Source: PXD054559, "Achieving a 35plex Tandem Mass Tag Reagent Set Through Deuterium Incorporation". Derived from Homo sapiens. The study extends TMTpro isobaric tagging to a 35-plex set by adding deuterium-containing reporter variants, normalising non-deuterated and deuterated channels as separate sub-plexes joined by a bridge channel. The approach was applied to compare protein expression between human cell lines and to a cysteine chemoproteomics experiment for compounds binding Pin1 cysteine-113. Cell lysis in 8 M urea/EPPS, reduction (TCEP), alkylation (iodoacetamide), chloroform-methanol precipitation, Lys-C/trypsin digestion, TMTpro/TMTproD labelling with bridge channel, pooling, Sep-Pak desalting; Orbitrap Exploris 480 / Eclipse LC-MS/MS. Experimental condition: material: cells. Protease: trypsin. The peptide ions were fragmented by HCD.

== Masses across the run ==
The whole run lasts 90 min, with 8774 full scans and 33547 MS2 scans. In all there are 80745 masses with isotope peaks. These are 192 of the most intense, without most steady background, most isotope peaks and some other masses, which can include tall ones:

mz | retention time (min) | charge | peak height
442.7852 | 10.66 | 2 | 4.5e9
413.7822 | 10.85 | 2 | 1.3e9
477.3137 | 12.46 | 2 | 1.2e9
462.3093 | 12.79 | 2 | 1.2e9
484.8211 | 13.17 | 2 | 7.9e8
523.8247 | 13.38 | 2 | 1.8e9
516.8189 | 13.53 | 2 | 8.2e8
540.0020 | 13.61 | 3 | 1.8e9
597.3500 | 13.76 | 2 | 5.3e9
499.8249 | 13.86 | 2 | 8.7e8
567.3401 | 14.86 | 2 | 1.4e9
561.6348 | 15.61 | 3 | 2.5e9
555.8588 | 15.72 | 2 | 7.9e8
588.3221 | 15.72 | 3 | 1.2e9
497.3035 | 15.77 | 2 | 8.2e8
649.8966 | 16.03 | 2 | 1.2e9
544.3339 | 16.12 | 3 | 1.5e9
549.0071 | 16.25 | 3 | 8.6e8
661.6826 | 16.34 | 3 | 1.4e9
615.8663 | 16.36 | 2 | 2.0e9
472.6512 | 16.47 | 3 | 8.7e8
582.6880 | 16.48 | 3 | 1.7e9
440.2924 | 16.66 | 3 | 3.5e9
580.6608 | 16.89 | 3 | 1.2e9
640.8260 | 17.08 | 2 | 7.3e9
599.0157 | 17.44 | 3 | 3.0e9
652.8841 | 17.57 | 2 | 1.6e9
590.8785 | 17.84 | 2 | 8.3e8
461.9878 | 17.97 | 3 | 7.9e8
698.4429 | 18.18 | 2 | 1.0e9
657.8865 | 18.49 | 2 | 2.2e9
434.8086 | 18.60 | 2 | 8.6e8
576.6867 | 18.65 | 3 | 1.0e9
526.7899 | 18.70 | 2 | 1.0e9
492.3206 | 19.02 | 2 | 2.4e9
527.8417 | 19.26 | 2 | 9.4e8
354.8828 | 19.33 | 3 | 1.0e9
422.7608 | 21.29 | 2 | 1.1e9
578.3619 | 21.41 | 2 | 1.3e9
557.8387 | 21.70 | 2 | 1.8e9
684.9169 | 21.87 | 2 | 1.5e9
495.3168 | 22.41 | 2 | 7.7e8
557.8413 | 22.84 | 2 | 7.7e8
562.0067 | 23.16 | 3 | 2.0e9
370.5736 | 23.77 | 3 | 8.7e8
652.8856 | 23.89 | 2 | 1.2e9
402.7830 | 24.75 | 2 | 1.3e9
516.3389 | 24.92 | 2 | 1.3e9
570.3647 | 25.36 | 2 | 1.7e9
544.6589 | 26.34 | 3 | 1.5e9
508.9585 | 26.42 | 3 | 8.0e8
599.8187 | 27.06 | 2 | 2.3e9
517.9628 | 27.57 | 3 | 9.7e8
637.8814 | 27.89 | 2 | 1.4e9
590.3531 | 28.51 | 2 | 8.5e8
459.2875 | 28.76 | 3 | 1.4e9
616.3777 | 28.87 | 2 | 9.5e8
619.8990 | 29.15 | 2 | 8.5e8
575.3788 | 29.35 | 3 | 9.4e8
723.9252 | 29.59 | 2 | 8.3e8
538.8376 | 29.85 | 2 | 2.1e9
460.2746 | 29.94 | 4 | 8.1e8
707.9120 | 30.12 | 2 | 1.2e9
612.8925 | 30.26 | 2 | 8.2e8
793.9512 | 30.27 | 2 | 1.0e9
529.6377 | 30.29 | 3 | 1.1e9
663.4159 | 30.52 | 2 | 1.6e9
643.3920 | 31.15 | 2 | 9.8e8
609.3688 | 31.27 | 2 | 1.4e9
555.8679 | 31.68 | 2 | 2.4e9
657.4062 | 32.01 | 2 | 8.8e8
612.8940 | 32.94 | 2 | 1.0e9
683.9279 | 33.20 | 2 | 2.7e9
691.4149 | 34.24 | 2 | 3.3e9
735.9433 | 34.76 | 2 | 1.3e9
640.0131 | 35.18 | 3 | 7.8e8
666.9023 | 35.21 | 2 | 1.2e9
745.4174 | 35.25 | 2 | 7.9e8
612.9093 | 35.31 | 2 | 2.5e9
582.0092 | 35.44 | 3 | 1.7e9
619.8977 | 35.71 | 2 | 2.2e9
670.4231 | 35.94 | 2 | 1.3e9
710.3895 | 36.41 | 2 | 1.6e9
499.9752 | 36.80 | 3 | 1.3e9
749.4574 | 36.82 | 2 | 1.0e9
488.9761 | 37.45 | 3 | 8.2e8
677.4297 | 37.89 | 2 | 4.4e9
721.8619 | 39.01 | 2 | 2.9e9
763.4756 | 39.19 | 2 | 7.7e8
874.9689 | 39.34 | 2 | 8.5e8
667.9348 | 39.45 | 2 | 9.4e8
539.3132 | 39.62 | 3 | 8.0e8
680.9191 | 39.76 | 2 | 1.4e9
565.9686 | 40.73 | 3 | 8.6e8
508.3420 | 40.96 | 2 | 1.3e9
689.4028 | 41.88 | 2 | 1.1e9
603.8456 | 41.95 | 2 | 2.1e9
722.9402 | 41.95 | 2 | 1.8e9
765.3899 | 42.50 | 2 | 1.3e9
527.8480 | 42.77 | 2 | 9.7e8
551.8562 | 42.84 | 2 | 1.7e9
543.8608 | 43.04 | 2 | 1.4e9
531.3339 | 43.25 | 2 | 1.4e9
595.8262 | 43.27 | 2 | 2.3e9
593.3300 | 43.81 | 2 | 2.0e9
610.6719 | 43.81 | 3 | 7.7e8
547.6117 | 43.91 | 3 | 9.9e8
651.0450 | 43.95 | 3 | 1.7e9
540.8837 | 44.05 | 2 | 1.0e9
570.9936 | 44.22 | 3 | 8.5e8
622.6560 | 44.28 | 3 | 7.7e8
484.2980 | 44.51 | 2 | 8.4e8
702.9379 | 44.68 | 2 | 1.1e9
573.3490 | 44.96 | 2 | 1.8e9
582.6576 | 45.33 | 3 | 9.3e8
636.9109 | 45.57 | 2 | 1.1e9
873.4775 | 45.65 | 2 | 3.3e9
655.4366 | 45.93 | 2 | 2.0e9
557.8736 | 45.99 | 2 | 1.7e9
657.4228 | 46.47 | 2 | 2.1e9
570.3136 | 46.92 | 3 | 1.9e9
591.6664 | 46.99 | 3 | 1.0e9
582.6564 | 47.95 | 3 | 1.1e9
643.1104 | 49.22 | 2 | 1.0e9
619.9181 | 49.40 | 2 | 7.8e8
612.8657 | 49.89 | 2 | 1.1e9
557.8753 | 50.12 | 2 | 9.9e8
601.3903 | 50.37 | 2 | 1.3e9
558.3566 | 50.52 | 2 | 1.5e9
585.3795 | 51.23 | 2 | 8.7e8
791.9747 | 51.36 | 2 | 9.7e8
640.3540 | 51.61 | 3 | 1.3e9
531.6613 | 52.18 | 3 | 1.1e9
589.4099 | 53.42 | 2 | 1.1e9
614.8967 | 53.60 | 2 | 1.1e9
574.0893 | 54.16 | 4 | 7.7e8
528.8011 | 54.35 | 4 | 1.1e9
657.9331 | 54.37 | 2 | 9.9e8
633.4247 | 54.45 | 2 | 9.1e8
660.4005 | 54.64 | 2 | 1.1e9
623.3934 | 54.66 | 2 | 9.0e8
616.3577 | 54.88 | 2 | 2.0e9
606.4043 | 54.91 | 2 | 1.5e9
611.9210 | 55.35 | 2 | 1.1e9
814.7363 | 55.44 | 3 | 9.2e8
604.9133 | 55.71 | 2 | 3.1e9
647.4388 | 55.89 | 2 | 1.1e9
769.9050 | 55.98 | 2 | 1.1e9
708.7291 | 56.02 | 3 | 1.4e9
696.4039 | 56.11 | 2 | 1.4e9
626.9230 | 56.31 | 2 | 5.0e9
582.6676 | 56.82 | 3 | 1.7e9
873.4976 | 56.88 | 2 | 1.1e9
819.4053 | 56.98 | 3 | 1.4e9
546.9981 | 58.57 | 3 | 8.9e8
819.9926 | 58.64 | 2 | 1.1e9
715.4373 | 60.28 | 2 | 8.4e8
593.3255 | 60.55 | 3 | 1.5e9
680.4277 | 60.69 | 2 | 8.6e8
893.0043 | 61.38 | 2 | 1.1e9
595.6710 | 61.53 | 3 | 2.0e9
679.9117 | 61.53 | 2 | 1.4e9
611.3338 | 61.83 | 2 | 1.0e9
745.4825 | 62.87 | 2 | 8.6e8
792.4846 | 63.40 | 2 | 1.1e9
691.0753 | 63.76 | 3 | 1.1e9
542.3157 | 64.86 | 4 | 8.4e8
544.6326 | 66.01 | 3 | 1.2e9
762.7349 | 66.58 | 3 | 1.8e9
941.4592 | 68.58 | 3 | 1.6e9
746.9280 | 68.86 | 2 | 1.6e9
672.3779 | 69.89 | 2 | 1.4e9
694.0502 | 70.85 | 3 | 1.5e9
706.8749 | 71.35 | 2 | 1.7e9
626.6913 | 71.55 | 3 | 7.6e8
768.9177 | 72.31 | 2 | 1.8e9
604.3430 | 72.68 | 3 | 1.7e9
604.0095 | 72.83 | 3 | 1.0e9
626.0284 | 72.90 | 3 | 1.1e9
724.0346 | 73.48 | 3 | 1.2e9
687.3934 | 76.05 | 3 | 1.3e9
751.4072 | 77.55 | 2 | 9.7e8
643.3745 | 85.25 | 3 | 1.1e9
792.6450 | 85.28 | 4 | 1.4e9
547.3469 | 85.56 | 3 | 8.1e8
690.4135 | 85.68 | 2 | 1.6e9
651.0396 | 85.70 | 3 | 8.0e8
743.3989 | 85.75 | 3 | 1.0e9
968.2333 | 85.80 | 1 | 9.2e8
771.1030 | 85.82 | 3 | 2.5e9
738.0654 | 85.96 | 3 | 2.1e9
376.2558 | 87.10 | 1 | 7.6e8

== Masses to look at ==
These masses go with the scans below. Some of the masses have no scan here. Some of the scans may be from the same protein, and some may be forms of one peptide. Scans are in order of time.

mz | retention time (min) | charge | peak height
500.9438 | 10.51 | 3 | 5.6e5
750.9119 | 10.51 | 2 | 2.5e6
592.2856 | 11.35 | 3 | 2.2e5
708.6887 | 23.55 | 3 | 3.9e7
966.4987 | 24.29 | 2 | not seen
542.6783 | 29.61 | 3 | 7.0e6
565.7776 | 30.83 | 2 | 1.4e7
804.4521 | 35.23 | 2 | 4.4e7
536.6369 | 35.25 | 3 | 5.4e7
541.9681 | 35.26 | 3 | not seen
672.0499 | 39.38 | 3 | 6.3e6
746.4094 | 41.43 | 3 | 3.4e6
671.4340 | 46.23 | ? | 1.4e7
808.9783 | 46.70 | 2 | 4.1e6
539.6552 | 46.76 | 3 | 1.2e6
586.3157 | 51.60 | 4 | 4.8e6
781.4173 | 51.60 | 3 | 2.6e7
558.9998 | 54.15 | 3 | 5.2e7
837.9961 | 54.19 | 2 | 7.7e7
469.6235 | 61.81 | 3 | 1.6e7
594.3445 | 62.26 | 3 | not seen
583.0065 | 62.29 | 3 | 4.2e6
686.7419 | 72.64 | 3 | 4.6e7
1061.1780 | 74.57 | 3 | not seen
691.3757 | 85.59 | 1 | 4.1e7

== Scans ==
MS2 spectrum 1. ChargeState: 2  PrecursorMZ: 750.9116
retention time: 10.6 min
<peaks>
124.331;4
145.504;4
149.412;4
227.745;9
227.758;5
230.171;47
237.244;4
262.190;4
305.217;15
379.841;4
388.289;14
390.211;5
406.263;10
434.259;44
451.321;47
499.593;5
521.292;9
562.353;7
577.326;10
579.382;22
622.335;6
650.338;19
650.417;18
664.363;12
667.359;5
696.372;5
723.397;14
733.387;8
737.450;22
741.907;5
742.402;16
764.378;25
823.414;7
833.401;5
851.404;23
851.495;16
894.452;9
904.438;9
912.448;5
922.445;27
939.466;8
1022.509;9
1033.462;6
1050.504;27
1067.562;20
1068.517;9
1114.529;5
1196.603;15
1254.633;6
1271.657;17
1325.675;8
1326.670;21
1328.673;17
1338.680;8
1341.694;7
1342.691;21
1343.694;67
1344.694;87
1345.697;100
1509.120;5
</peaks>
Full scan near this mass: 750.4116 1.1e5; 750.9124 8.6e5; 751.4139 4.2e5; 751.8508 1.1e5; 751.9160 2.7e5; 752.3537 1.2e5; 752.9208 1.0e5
Peak identities: y_1 = 451.321; b_1 = 434.259; b_7 = 1050.504; b_6 = 922.445; b_4 = 764.378; b_5 = 851.404; y_4 = 737.450; y_2 = 579.382; y_7 = 1067.562; b_3 = 650.338; y_3 = 650.417; precursor-NH3 2+ = 742.402; y_5 = 851.495; intact tag = 305.217; a_1 = 406.263; a_6 = 894.452; a_7 = 1022.509; b_2 = 521.292; b_6-H2O = 904.438; a_5 = 823.414; y_2-NH3 = 562.353; a_3 = 622.335; precursor-H2O 2+ = 741.907; b_5-H2O = 833.401
Shortlist:
  [TMTpro]-ESENSAQK[TMTpro], probability 99%

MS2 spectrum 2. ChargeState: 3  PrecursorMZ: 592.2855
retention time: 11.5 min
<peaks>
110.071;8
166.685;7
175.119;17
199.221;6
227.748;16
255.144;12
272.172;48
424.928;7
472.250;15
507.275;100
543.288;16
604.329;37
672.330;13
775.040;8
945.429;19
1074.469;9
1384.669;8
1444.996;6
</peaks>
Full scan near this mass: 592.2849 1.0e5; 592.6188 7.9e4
Peak identities: b_2 = 507.275; y_2 = 272.172; b_3 = 604.329; y_9 = 945.429; y_1 = 175.119; y_5 = 543.288; y_4 = 472.250; y_6 = 672.330; y_2-NH3 = 255.144; y_10 = 1074.469
Shortlist:
  [TMTpro]-SDPPEGSEEAAEPR, probability 99%

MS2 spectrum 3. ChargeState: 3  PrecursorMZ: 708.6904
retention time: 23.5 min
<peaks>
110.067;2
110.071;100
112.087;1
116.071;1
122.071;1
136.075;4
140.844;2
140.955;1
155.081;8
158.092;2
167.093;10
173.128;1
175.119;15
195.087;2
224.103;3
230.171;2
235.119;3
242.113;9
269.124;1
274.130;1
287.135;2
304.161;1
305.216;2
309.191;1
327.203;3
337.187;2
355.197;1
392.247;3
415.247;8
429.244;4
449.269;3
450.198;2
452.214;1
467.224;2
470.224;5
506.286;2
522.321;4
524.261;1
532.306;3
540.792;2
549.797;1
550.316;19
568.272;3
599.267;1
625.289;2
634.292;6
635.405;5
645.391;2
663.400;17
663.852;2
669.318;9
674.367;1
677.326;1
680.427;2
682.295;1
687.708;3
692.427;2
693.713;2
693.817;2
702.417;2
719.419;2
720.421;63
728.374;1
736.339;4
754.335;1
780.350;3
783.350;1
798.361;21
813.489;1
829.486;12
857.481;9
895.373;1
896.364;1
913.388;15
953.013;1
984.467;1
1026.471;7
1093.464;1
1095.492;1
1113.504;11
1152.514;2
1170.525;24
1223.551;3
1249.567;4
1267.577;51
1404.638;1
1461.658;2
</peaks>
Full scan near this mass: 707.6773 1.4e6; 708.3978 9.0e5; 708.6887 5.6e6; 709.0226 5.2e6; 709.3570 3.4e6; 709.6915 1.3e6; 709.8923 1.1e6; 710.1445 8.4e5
Peak identities: H immonium = 110.071; b_5 = 720.421; y_11 = 1267.577; y_10 = 1170.525; y_6 = 798.361; b_3 = 550.316; b_4 = 663.400; y_1 = 175.119; y_7 = 913.388; a_6 = 829.486; y_9 = 1113.504; internal-GH-CO = 167.093; y_5 = 669.318; internal-PGS = 242.113; b_6 = 857.481; internal-PG = 155.081; y_8 = 1026.471; y_11 2+ = 634.292; internal-PGSLD = 470.224; a_4 = 635.405; y_11-H2O = 1249.567; b_6 2+ = 429.244; Y immonium = 136.075; a_3 = 522.321; y_4 = 568.272; b_3-H2O = 532.306; b_1 = 392.247; b_2 = 449.269; y_6-H2O = 780.350; internal-HP = 235.119; internal-PGS-H2O = 224.103; y_3 = 467.224; b_8 2+ = 506.286; internal-GH = 195.087; b_4-H2O = 645.391; y_10-H2O = 1152.514; b_11 2+ = 663.852; y_13 = 1461.658; y_12-H2O 2+ = 693.817; a_5 = 692.427; y_11-H2O 2+ = 625.289; y_1-NH3 = 158.092; y_3-NH3 = 450.198; b_9-H2O 2+ = 540.792; y_2-NH3 = 287.135; intact tag = 305.216; y_2 = 304.161; y_9-H2O = 1095.492; y_12 = 1404.638; internal-PGSL = 355.197; b_12 2+ = 728.374; y_7-NH3 = 896.364; b_9 2+ = 549.797; R-NH3 immonium = 112.087; internal-PGSLDE = 599.267; y_7-H2O = 895.373
Shortlist:
  [TMTpro]-SGTLGHPGSLDETTYER, probability 99%

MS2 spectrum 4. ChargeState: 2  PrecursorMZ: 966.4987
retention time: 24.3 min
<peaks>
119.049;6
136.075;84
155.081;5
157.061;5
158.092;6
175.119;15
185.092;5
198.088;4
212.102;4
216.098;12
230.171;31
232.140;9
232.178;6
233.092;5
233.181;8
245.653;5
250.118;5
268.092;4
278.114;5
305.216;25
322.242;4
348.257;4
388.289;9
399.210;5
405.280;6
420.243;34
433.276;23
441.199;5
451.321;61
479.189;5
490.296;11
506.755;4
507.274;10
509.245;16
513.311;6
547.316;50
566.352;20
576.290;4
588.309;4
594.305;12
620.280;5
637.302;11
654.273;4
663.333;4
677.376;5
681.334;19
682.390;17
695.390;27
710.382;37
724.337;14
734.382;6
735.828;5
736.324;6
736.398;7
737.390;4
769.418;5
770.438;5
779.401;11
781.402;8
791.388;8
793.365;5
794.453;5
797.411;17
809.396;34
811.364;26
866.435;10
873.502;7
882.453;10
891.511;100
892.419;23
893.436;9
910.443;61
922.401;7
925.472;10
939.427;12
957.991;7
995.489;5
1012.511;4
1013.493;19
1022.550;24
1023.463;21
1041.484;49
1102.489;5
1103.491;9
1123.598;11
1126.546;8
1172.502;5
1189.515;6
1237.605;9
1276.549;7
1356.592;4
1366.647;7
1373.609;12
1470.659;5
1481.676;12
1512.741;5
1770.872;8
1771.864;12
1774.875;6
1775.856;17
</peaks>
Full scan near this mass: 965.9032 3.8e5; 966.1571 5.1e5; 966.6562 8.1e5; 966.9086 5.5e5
Peak identities: y_5 = 891.511; b_6 = 910.443; y_1 = 451.321; b_7 = 1041.484; b_5 = 809.396; b_1 = 420.243; y_3 = 695.390; intact tag = 305.216; y_6 = 1022.550; y_2 = 566.352; a_7 = 1013.493; b_4 = 681.334; b_3 = 594.305; internal-SQ = 216.098; b_11 = 1481.676; y_7 = 1123.598; a_6 = 882.453; b_2 = 507.274; b_9 = 1237.605; b_5-H2O = 791.388; a_5 = 781.402; b_10 = 1366.647; precursor-NH3 2+ = 957.991; y_5-H2O = 873.502; internal-PVED = 441.199; y_4 = 794.453; y_11 = 1512.741; y_3-H2O = 677.376; internal-SQ-H2O = 198.088; b_4-H2O = 663.333; b_3-H2O = 576.290
Shortlist:
  [TMTpro]-DSSSQTMPVEDK[TMTpro], probability 99%

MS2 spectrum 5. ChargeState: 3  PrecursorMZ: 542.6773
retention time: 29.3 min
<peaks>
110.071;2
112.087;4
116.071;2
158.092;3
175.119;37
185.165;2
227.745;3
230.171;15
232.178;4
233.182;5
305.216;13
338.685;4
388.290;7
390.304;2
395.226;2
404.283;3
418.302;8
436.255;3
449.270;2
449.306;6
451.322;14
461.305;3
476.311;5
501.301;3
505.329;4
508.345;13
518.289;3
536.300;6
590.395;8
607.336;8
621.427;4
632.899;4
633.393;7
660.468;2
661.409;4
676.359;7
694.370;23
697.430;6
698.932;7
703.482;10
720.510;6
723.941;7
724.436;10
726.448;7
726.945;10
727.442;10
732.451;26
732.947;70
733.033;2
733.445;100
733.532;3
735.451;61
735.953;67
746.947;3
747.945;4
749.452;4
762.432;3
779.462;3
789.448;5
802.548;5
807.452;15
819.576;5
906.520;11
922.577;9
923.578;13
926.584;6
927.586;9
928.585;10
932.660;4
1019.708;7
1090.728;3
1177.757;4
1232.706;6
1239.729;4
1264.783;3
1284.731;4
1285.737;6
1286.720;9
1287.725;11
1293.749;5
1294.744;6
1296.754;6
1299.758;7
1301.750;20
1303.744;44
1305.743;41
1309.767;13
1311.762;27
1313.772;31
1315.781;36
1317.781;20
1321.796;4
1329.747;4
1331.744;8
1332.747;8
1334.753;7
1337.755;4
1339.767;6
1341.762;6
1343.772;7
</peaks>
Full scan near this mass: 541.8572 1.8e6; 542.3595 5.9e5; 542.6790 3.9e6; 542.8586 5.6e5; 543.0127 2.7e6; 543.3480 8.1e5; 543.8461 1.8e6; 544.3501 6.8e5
Peak identities: y_1 = 175.119; b_5 = 694.370; b_6 = 807.452; intact tag = 305.216; b_7 = 906.520; b_9 2+ M+2 = 727.442; b_9 2+ M+1 = 726.945; y_3-NH3 = 703.482; y_2-NH3 = 590.395; b_4 = 607.336; b_5-H2O = 676.359; b_9 2+ = 726.448; y_3 = 720.510; b_3 = 536.300; y_4-NH3 = 802.548; b_6-H2O = 789.448; y_4 = 819.576; y_8 = 1177.757; y_5 = 932.660; R-NH3 immonium = 112.087; y_9 2+ = 632.899; y_9 = 1264.783; a_6 = 779.462; y_7 = 1090.728; b_3-H2O = 518.289; y_1-NH3 = 158.092; b_2 = 449.270
Shortlist:
  [TMTpro]-GSSASLVLK[TMTpro]R, probability 99%

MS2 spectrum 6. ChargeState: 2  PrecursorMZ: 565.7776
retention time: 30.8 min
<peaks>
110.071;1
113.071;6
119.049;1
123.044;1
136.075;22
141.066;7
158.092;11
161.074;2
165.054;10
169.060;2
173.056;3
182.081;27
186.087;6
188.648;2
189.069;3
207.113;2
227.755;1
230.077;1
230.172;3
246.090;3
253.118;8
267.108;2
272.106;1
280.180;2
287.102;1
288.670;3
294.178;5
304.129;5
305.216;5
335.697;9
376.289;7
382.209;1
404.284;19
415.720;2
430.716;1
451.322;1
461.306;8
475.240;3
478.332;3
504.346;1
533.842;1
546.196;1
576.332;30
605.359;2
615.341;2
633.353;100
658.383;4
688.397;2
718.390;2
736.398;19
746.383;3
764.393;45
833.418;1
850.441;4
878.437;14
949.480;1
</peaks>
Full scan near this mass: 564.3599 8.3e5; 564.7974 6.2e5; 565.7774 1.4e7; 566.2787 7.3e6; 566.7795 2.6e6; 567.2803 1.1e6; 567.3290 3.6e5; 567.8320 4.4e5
Peak identities: b_4 = 633.353; b_5 = 764.393; b_3 = 576.332; y_1 = 182.081; Y immonium = 136.075; a_5 = 736.398; b_1 = 404.284; b_6 = 878.437; internal-NA-CO = 158.092; y_2 = 253.118; b_2 = 461.306; a_1 = 376.289; internal-NA = 186.087; intact tag = 305.216; a_6 = 850.441; internal-MN = 246.090; b_5-H2O = 746.383; internal-GD = 173.056; internal-GM = 189.069; a_4 = 605.359; internal-GM-CO = 161.074; b_4-H2O = 615.341; internal-GDG = 230.077; b_7 = 949.480
Shortlist:
  [TMTpro]-VGDGMNAY, probability 99%

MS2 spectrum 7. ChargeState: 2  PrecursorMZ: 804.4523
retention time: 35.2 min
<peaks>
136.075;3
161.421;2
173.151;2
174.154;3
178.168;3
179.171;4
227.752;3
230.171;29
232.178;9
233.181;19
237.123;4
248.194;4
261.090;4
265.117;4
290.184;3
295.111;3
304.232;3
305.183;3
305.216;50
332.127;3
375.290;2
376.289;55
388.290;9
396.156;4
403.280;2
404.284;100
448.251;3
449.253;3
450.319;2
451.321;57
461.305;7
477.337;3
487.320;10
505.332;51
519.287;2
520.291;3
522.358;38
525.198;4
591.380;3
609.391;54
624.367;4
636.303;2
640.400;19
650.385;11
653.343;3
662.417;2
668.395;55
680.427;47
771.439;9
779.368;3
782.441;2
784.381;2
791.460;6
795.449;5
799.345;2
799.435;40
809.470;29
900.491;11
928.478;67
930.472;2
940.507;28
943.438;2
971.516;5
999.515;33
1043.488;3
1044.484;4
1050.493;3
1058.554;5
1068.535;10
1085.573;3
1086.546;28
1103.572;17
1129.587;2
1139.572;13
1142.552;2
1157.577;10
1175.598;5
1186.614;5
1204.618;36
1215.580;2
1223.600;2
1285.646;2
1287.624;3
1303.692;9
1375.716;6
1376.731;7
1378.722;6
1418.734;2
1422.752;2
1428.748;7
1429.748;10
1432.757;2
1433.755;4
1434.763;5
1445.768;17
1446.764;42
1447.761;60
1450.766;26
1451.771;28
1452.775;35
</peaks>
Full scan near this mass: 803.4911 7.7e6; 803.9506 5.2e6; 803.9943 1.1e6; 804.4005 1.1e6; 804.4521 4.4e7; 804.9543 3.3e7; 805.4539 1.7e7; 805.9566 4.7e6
Peak identities: b_1 = 404.284; b_5 = 928.478; y_1 = 451.321; b_3 = 668.395; a_1 = 376.289; y_3 = 609.391; b_2 = 505.332; intact tag = 305.216; y_4 = 680.427; b_4 = 799.435; y_2 = 522.358; y_8 = 1204.618; b_6 = 999.515; y_5 = 809.470; y_6 = 940.507; b_7 = 1086.546; a_3 = 640.400; y_7 = 1103.572; b_8-H2O = 1139.572; b_3-H2O = 650.385; b_2-H2O = 487.320; b_8 = 1157.577; b_7-H2O = 1068.535; a_4 = 771.439; y_5-H2O = 791.460; precursor-H2O 2+ = 795.449; a_7 = 1058.554; y_8-H2O = 1186.614; a_6 = 971.516; internal-ME = 261.090; internal-TYME = 525.198; internal-TYM = 396.156; internal-TY-CO = 237.123; internal-TY = 265.117; y_7-H2O = 1085.573; a_2 = 477.337; internal-MEA = 332.127; internal-YM = 295.111; y_3-H2O = 591.380; Y immonium = 136.075; a_8 = 1129.587; y_4-H2O = 662.417
Shortlist:
  [TMTpro]-VTYMEASAK[TMTpro], probability 99%

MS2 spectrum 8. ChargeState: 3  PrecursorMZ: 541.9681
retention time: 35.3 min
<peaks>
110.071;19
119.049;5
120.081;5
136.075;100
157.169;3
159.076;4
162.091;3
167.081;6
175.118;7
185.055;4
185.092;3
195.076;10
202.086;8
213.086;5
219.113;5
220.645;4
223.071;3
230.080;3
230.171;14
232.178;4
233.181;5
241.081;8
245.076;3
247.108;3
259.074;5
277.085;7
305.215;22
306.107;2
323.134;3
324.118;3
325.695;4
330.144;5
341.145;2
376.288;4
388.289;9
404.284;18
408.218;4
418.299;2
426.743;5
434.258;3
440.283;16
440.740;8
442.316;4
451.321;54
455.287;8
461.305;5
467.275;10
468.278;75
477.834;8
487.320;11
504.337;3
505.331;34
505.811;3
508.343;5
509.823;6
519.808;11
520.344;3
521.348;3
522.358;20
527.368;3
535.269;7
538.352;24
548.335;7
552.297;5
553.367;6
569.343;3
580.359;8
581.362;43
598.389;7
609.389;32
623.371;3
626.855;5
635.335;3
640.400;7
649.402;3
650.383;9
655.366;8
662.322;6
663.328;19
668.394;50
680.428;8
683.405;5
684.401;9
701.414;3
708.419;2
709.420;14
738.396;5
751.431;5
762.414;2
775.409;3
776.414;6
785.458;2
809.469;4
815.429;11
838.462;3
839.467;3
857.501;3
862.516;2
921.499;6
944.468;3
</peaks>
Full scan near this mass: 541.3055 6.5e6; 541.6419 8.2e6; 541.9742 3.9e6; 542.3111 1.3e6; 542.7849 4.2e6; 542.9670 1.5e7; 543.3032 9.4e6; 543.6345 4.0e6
Against scan 7, this peptide measures about 15.99 Da heavier. Recurring here: that scan's b_1, b_2, b_3, y_1, y_2, y_3, y_4 and y_5. Shifted by that mass: scan 7's b_4 to 815.429, b_5 to 944.468.
Peak identities: Y immonium = 136.075; y_1 = 451.321; b_3 = 668.394; b_2 = 505.331; y_3 = 609.389; intact tag = 305.215; y_2 = 522.358; b_1 = 404.284; b_4 = 815.429; b_2-H2O = 487.320; b_3-H2O = 650.383; y_4 = 680.428; a_3 = 640.400; b_4-CH4SO = 751.431; a_1 = 376.288; y_5 = 809.469; b_5 = 944.468
Shortlist:
  [TMTpro]-VTYM[Oxidation]EASAK[TMTpro], probability 99%

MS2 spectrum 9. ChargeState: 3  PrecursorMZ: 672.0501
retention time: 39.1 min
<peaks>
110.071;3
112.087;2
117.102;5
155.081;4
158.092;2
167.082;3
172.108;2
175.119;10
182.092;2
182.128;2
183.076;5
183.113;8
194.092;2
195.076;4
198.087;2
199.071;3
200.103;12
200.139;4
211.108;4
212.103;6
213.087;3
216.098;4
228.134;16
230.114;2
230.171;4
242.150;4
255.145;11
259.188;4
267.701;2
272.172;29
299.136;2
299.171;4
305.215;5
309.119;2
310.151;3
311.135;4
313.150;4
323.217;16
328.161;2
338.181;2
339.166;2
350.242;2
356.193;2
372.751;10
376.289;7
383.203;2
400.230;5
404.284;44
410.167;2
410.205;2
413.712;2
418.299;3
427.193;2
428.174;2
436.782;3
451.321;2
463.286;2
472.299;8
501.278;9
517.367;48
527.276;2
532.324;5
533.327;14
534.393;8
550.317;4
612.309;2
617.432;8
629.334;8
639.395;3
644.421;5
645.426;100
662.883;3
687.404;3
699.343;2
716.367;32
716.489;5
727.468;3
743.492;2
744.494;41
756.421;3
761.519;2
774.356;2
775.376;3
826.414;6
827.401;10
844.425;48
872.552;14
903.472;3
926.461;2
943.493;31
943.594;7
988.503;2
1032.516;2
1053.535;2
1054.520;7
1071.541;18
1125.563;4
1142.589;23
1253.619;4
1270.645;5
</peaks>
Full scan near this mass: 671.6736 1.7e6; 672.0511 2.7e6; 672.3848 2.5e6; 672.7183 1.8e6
Peak identities: b_3 = 645.426; b_2 = 517.367; y_7 = 844.425; b_1 = 404.284; b_4 = 744.494; y_6 = 716.367; y_8 = 943.493; y_2 = 272.172; y_10 = 1142.589; internal-QV = 228.134; b_5 = 872.552; internal-QA = 200.103; y_2-NH3 = 255.145; y_7-NH3 = 827.401; y_1 = 175.119; y_4 = 501.278; a_3 = 617.432; y_5 = 629.334; a_1 = 376.289; b_6 = 943.594; y_9-NH3 = 1054.520; internal-QT-H2O = 212.103; y_7-H2O = 826.414; y_3 = 400.230; y_11 = 1270.645; intact tag = 305.215; internal-QV-CO = 200.139; internal-VQA = 299.171; internal-QS = 216.098; y_10-NH3 = 1125.563; internal-LQ = 242.150; y_11-NH3 = 1253.619; b_4-NH3 = 727.468; y_7-H2O 2+ = 413.712; internal-QT = 230.114; internal-QAQ = 328.161; y_9-H2O = 1053.535; internal-QA-CO = 172.108; internal-QS-H2O = 198.087; y_1-NH3 = 158.092; y_3-NH3 = 383.203; R-NH3 immonium = 112.087; y_9-H2O 2+ = 527.276; y_8-NH3 = 926.461; internal-QVQ = 356.193; y_6-NH3 = 699.343; y_5-NH3 = 612.309
Shortlist:
  [TMTpro]-VLQVQAQVQSQTQPR, probability 99%

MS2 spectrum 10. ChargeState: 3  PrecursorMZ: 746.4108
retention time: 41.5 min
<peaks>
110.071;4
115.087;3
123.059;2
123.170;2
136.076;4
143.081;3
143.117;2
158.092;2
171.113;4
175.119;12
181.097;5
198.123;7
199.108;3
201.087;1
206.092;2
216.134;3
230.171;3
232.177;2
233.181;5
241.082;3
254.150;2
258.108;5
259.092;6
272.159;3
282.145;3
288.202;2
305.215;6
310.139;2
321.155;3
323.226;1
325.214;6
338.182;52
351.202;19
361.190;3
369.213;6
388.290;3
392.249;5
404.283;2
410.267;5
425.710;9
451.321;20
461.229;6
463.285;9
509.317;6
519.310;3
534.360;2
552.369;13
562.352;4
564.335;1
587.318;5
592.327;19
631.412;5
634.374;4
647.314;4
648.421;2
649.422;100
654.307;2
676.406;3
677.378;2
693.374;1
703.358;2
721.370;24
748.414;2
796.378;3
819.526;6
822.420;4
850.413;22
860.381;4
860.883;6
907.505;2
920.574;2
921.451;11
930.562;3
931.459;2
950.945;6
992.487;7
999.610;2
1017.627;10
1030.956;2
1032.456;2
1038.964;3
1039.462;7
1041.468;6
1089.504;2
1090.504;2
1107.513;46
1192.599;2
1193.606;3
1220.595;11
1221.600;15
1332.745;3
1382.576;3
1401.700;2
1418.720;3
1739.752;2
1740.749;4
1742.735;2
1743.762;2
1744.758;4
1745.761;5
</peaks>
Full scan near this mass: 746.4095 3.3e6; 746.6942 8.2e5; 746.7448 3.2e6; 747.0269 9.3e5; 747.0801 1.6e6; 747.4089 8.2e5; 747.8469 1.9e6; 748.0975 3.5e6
Peak identities: y_3 = 649.422; b_8 = 1107.513; b_4 = 721.370; b_5 = 850.413; y_1 = 451.321; internal-PTK[Acetyl]-H2O = 351.202; b_3 = 592.327; b_9 M+1 = 1221.600; y_2 = 552.369; b_9 = 1220.595; b_6 = 921.451; y_6 = 1017.627; b_2 = 463.285; b_7 = 992.487; internal-EE = 259.092; internal-PTK[Acetyl] = 369.213; y_3 2+ = 325.214; intact tag = 305.215; y_4 = 819.526; y_6 2+ = 509.317; internal-AAD = 258.108; y_3-H2O = 631.412; y_4 2+ = 410.267; b_1 = 392.249; internal-PT-H2O = 181.097; internal-PT-CO = 171.113; a_5 = 822.420; internal-PT = 199.108; internal-EE-H2O = 241.082; internal-AA = 143.081; internal-AA-CO = 115.087; internal-TK[Acetyl] = 272.159; b_8-H2O M+1 = 1090.504; K(ac) immonium = 143.117; y_6-H2O = 999.610; y_2-H2O = 534.360; a_9 = 1192.599; y_5 = 920.574; b_8-H2O = 1089.504; internal-TK[Acetyl]-H2O = 254.150; b_4-H2O = 703.358; a_4 = 693.374; internal-AE = 201.087; a_3 = 564.335
Shortlist:
  [TMTpro]-SAEEEAADLPTK[Acetyl]PTK[TMTpro], probability 90%

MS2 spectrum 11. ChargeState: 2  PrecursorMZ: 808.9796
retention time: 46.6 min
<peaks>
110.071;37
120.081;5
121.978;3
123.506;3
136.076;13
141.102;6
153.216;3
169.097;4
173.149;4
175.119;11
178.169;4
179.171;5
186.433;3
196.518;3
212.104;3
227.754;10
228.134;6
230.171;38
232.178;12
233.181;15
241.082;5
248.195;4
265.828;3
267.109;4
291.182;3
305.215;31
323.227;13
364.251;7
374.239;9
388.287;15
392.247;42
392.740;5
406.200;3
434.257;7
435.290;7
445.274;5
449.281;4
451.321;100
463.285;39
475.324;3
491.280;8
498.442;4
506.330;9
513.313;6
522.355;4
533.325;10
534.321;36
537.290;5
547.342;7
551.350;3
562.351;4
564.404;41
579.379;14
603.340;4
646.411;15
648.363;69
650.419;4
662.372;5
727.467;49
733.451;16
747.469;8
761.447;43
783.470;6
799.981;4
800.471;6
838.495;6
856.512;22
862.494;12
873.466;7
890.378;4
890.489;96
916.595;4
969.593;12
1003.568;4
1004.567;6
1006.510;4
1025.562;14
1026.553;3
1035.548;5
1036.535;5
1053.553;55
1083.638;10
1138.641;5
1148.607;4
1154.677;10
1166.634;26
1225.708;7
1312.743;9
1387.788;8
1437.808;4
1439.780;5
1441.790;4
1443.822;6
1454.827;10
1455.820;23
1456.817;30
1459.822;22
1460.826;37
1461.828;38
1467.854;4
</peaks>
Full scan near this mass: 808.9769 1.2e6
Peak identities: y_1 = 451.321; b_6 = 890.489; b_4 = 648.363; b_7 = 1053.553; y_3 = 727.467; b_5 = 761.447; b_1 = 392.247; y_2 = 564.404; b_2 = 463.285; b_3 = 534.321; intact tag = 305.215; b_8 = 1166.634; y_4 = 856.512; a_5 = 733.451; a_7 = 1025.562; Y immonium = 136.076; y_5 = 969.593; a_6 = 862.494; y_6 = 1083.638; y_7 = 1154.677; a_3 = 506.330; a_1 = 364.251; a_2 = 435.290; y_8 = 1225.708; b_6-NH3 = 873.466; y_4-H2O = 838.495; precursor-NH3 2+ = 800.471; internal-NL = 228.134; a_8 = 1138.641; b_7-H2O = 1035.548; b_7-NH3 = 1036.535; b_2-H2O = 445.274; precursor-H2O 2+ = 799.981; internal-LEY = 406.200
Shortlist:
  [TMTpro]-SAANLEYLK[TMTpro], probability 99%

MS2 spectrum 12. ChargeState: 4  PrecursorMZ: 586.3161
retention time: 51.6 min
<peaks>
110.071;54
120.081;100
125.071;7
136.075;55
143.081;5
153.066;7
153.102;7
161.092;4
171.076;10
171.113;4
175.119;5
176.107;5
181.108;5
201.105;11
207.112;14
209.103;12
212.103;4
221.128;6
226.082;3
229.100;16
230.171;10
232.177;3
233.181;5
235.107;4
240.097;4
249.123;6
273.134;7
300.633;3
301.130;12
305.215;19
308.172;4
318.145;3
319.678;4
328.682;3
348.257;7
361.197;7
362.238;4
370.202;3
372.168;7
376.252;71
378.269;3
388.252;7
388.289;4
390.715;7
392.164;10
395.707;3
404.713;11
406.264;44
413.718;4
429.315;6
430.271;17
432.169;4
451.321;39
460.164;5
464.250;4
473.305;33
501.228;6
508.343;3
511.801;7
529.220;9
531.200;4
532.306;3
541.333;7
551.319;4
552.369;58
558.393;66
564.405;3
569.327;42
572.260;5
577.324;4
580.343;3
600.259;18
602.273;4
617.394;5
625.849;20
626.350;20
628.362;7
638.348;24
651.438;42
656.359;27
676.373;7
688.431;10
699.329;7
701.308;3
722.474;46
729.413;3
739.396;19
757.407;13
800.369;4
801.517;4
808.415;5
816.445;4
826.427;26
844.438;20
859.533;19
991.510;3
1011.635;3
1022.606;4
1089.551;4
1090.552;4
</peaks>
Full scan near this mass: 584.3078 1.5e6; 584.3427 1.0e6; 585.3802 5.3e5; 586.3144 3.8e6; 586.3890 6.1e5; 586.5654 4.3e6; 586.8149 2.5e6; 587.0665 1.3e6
Peak identities: F immonium = 120.081; y_2 = 552.369; Y immonium = 136.075; H immonium = 110.071; y_4 = 722.474; b_1 = 406.264; y_3 = 651.438; b_2 = 569.327; y_1 = 451.321; b_3 = 656.359; b_5-H2O = 826.427; b_3-H2O = 638.348; y_8 2+ M+1 = 626.350; b_5 = 844.438; y_8 2+ = 625.849; y_5 = 859.533; intact tag = 305.215; b_4-H2O = 739.396; internal-PMYHA = 600.259; y_5 2+ = 430.271; internal-PM = 229.100; internal-SF-CO = 207.112; b_4 = 757.407; internal-HA = 209.103; internal-YH = 301.130; internal-PM-CO = 201.105; internal-PMY = 392.164; internal-PMYH = 529.220; internal-YH-CO = 273.134; a_2 = 541.333; y_6 2+ = 511.801; a_3 = 628.362; y_9 2+ = 676.373; internal-YHA = 372.168; internal-PMYHAV = 699.329; internal-FT = 249.123; internal-FT-CO = 221.128; internal-HA-CO = 181.108; b_2-H2O = 551.319; internal-HAV = 308.172; internal-MYH = 432.169; internal-SF = 235.107; internal-AV = 171.113; y_7 2+ = 577.324; y_6 = 1022.606; a_5 = 816.445; a_1 = 378.269; a_4 = 729.413; b_6 = 991.510
Shortlist:
  [TMTpro]-TYSTSFTPMYHAVTK[TMTpro], probability 99%

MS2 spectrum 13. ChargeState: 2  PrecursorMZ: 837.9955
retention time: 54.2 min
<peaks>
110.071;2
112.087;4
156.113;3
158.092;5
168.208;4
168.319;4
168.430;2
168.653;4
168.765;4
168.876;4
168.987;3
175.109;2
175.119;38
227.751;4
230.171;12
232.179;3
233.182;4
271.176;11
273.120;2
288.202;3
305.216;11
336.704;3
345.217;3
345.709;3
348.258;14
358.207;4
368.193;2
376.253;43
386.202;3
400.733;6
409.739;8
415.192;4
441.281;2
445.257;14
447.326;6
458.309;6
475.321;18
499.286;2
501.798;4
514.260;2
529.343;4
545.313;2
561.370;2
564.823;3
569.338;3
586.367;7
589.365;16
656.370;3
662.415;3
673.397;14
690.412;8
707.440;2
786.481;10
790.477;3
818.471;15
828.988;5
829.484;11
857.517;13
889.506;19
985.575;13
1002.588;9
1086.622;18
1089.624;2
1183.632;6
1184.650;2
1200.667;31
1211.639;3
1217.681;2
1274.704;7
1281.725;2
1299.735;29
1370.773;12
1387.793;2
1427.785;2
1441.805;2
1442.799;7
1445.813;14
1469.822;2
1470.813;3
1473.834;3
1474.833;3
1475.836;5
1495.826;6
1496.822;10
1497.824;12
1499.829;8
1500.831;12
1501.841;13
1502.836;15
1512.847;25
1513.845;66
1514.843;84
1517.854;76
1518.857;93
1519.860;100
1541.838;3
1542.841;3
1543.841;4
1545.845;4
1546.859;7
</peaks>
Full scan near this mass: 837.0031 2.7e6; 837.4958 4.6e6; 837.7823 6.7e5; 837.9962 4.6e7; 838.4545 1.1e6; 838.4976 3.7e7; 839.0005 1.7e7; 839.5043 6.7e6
Peak identities: b_1 = 376.253; y_1 = 175.119; y_12 = 1200.667; y_13 = 1299.735; b_6 = 889.506; b_2 = 475.321; y_11 = 1086.622; b_3 = 589.365; b_5 = 818.471; y_7 = 673.397; a_1 = 348.258; y_9 = 857.517; y_10 = 985.575; b_12-NH3 = 1370.773; precursor-NH3 2+ = 829.484; intact tag = 305.216; y_2-NH3 = 271.176; y_8 = 786.481; b_7 = 1002.588; b_4 = 690.412; y_6 = 586.367; b_11 = 1274.704; y_4 = 458.309; y_12-NH3 = 1183.632; a_2 = 447.326; y_1-NH3 = 158.092; precursor-H2O 2+ = 828.988; y_5 = 529.343; R-NH3 immonium = 112.087; internal-NTQA = 415.192; y_2 = 288.202; y_6-NH3 = 569.338; y_7-NH3 = 656.370; a_5 = 790.477; a_4 = 662.415; b_8 = 1089.624; b_10 = 1217.681; b_12 = 1387.793; y_4-NH3 = 441.281; a_3 = 561.370; internal-SGAG = 273.120; y_13-H2O = 1281.725
Shortlist:
  [TMTpro]-AVNTQALSGAGILR, probability 99%

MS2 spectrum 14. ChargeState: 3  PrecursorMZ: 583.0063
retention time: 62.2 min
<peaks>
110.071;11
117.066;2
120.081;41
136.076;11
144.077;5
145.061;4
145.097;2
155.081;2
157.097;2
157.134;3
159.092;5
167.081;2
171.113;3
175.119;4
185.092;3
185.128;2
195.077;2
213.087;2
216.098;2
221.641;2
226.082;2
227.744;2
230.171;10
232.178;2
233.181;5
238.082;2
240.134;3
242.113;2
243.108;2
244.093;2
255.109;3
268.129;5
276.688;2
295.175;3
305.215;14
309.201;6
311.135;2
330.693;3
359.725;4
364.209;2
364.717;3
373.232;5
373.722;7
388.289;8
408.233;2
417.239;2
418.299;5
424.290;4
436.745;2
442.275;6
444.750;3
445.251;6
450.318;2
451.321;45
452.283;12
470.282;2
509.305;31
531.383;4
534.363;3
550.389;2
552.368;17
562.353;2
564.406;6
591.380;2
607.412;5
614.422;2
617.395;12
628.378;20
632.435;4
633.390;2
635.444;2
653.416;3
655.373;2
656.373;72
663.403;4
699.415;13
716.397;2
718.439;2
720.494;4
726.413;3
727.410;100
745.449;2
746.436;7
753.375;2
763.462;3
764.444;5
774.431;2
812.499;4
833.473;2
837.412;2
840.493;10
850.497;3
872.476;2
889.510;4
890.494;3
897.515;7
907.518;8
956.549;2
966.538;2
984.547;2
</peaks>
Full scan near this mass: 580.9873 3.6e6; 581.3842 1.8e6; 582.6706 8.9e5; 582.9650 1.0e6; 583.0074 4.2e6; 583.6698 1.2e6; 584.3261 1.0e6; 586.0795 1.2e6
Peak identities: b_4 = 727.410; b_3 = 656.373; y_1 = 451.321; F immonium = 120.081; b_2 = 509.305; a_3 = 628.378; y_2 = 552.368; intact tag = 305.215; a_4 = 699.415; b_1 = 452.283; y_3-H2O = 617.395; b_5 = 840.493; y_6 = 907.518; y_4-NH3 = 746.436; y_4-NH3 2+ = 373.722; b_6 = 897.515; y_3-H2O 2+ = 309.201; y_4-H2O 2+ = 373.232; a_1 = 424.290; internal-GS = 145.061; y_6-H2O = 889.510; a_5 = 812.499; internal-IG = 171.113; y_4 = 763.462; y_6-NH3 = 890.494; y_5 = 850.497; internal-AI-CO = 157.134; y_2-H2O = 534.363; internal-T[Dehydrated]T = 185.092; y_5-NH3 2+ = 417.239; b_7-H2O = 966.538; internal-T[Dehydrated]T-CO = 157.097; internal-GS-CO = 117.066; b_7 = 984.547; internal-SQ = 216.098; y_4-H2O = 745.449; y_2 2+ = 276.688; y_5-NH3 = 833.473; internal-AI = 185.128; a_7 = 956.549; internal-T[Dehydrated]T-H2O = 167.081
Shortlist:
  [TMTpro]-FGFAIGSQT[Dehydrated]TK[TMTpro], probability 85%
  none of these, probability 15%

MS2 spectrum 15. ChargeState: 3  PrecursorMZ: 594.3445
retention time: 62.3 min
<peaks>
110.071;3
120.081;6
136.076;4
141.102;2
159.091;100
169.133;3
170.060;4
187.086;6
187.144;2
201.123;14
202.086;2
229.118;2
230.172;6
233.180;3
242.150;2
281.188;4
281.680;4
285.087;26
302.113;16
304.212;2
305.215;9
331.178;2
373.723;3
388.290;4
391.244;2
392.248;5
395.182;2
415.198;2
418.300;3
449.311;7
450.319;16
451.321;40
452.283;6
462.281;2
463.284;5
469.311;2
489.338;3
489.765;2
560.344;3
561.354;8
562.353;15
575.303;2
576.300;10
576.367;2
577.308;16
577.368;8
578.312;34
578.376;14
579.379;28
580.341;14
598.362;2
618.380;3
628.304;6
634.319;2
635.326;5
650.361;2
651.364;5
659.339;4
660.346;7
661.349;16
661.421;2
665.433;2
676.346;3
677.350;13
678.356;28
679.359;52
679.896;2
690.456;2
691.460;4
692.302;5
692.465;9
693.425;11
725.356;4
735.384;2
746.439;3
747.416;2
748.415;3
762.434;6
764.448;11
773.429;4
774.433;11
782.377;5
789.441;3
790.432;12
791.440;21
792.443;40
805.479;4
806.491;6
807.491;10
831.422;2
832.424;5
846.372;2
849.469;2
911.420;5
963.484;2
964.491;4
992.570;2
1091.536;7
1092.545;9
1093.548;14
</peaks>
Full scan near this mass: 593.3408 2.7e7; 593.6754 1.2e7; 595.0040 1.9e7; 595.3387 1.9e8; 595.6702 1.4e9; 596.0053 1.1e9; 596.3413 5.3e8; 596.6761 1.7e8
Peak identities: y_1 = 451.321; y_2 = 579.379; b_3 = 562.353; y_3 = 692.465; intact tag = 305.215; F immonium = 120.081; b_1 = 392.248; y_2-NH3 2+ = 281.680; H immonium = 110.071
Shortlist:
  [TMTpro]-SLGHFENLQK[TMTpro], probability 55%
  none of these, probability 45%

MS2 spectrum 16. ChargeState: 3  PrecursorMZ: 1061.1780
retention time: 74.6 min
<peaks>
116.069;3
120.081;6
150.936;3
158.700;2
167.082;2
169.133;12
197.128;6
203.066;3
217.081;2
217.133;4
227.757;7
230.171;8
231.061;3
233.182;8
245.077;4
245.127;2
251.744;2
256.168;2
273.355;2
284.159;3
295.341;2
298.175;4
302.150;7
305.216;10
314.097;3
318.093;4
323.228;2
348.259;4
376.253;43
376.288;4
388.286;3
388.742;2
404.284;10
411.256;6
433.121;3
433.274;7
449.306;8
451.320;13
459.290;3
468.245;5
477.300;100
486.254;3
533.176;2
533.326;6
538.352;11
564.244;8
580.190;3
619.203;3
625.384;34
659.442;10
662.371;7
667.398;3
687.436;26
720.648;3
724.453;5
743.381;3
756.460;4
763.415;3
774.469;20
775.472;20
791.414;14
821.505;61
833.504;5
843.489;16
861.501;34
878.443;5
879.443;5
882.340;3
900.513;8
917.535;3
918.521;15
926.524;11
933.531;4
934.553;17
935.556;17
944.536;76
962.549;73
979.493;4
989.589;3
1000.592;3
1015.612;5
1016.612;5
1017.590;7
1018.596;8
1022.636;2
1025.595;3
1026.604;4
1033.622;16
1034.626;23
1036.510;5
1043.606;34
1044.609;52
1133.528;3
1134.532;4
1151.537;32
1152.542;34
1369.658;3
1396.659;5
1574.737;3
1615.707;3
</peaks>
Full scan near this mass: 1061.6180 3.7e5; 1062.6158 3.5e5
Peak identities: y_5 = 821.505; y_3 = 625.384; y_19 2+ = 1152.542; b_8 = 1151.537; b_4 = 791.414; y_1 = 451.320; y_2 = 538.352; b_1 = 404.284; intact tag = 305.216; internal-PFGFD = 564.244; internal-PFG = 302.150; b_3 = 662.371; b_2 = 533.326; y_5 2+ = 411.256; F immonium = 120.081; y_4 = 724.453; b_5 M+1 = 879.443; b_7 = 1036.510; b_5 = 878.443; internal-DSD = 318.093; internal-SLP = 298.175; b_6 = 979.493; a_1 = 376.288; a_4 = 763.415; y_6-NH3 2+ = 459.290; internal-DSDD = 433.121; internal-PVS = 284.159; b_8-H2O = 1133.528
Shortlist:
  [TMTpro]-VEEESTGDPFGFDSDDESLPVSSK[TMTpro], probability 99%

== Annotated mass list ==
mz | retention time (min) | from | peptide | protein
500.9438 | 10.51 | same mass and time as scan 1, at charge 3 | [TMTpro]-ESENSAQK[TMTpro] | QNG1
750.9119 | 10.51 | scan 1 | [TMTpro]-ESENSAQK[TMTpro] | QNG1
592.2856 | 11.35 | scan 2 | [TMTpro]-SDPPEGSEEAAEPR | CIZ1
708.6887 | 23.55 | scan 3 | [TMTpro]-SGTLGHPGSLDETTYER | FXN
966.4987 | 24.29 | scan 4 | [TMTpro]-DSSSQTMPVEDK[TMTpro] | CIZ1
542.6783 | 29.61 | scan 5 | [TMTpro]-GSSASLVLK[TMTpro]R | SLC25A3
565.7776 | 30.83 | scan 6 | [TMTpro]-VGDGMNAY | SNX2
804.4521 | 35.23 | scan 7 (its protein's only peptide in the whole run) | [TMTpro]-VTYMEASAK[TMTpro] | RRAS2 (rests on one peptide)
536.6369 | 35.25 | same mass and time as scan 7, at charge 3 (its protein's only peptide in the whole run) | [TMTpro]-VTYMEASAK[TMTpro] | RRAS2 (rests on one peptide)
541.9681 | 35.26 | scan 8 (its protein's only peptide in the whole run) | [TMTpro]-VTYM[Oxidation]EASAK[TMTpro] | RRAS2 (rests on one peptide)
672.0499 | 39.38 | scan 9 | [TMTpro]-VLQVQAQVQSQTQPR | CIZ1
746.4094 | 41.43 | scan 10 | [TMTpro]-SAEEEAADLPTK[Acetyl]PTK[TMTpro] | PCNP
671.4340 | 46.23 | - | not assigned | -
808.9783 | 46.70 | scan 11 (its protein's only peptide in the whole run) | [TMTpro]-SAANLEYLK[TMTpro] | RGPD5 (or a close relative) (rests on one peptide)
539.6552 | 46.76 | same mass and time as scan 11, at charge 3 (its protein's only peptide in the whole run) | [TMTpro]-SAANLEYLK[TMTpro] | RGPD5 (or a close relative) (rests on one peptide)
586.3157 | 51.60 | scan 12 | [TMTpro]-TYSTSFTPMYHAVTK[TMTpro] | GSR
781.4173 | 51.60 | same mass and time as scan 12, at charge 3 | [TMTpro]-TYSTSFTPMYHAVTK[TMTpro] | GSR
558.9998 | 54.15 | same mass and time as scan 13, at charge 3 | [TMTpro]-AVNTQALSGAGILR | SNX2
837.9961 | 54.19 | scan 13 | [TMTpro]-AVNTQALSGAGILR | SNX2
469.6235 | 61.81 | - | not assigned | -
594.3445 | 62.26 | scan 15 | [TMTpro]-SLGHFENLQK[TMTpro] (uncertain) | CIZ1, if the peptide is right
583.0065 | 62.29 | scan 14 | [TMTpro]-FGFAIGSQT[Dehydrated]TK[TMTpro] | PCNP
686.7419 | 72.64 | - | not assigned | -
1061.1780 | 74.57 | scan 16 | [TMTpro]-VEEESTGDPFGFDSDDESLPVSSK[TMTpro] | WAPL
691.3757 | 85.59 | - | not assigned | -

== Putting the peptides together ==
- Scans 2, 4 and 9: 3 peptides of Cip1-interacting zinc finger protein (CIZ1, Q9ULV3). These scans cover residues 197-222 and 315-329 of its 898 residues. Scan 15 may belong here too.
- Scans 6 and 13: 2 peptides of Sorting nexin-2 (SNX2, O60749). These scans cover residues 152-159 and 270-283 of its 519 residues.
- Scans 10 and 14: 2 peptides of PEST proteolytic signal-containing nuclear protein (PCNP, Q8WW12). These scans cover residues 53-67 and 71-81 of its 178 residues.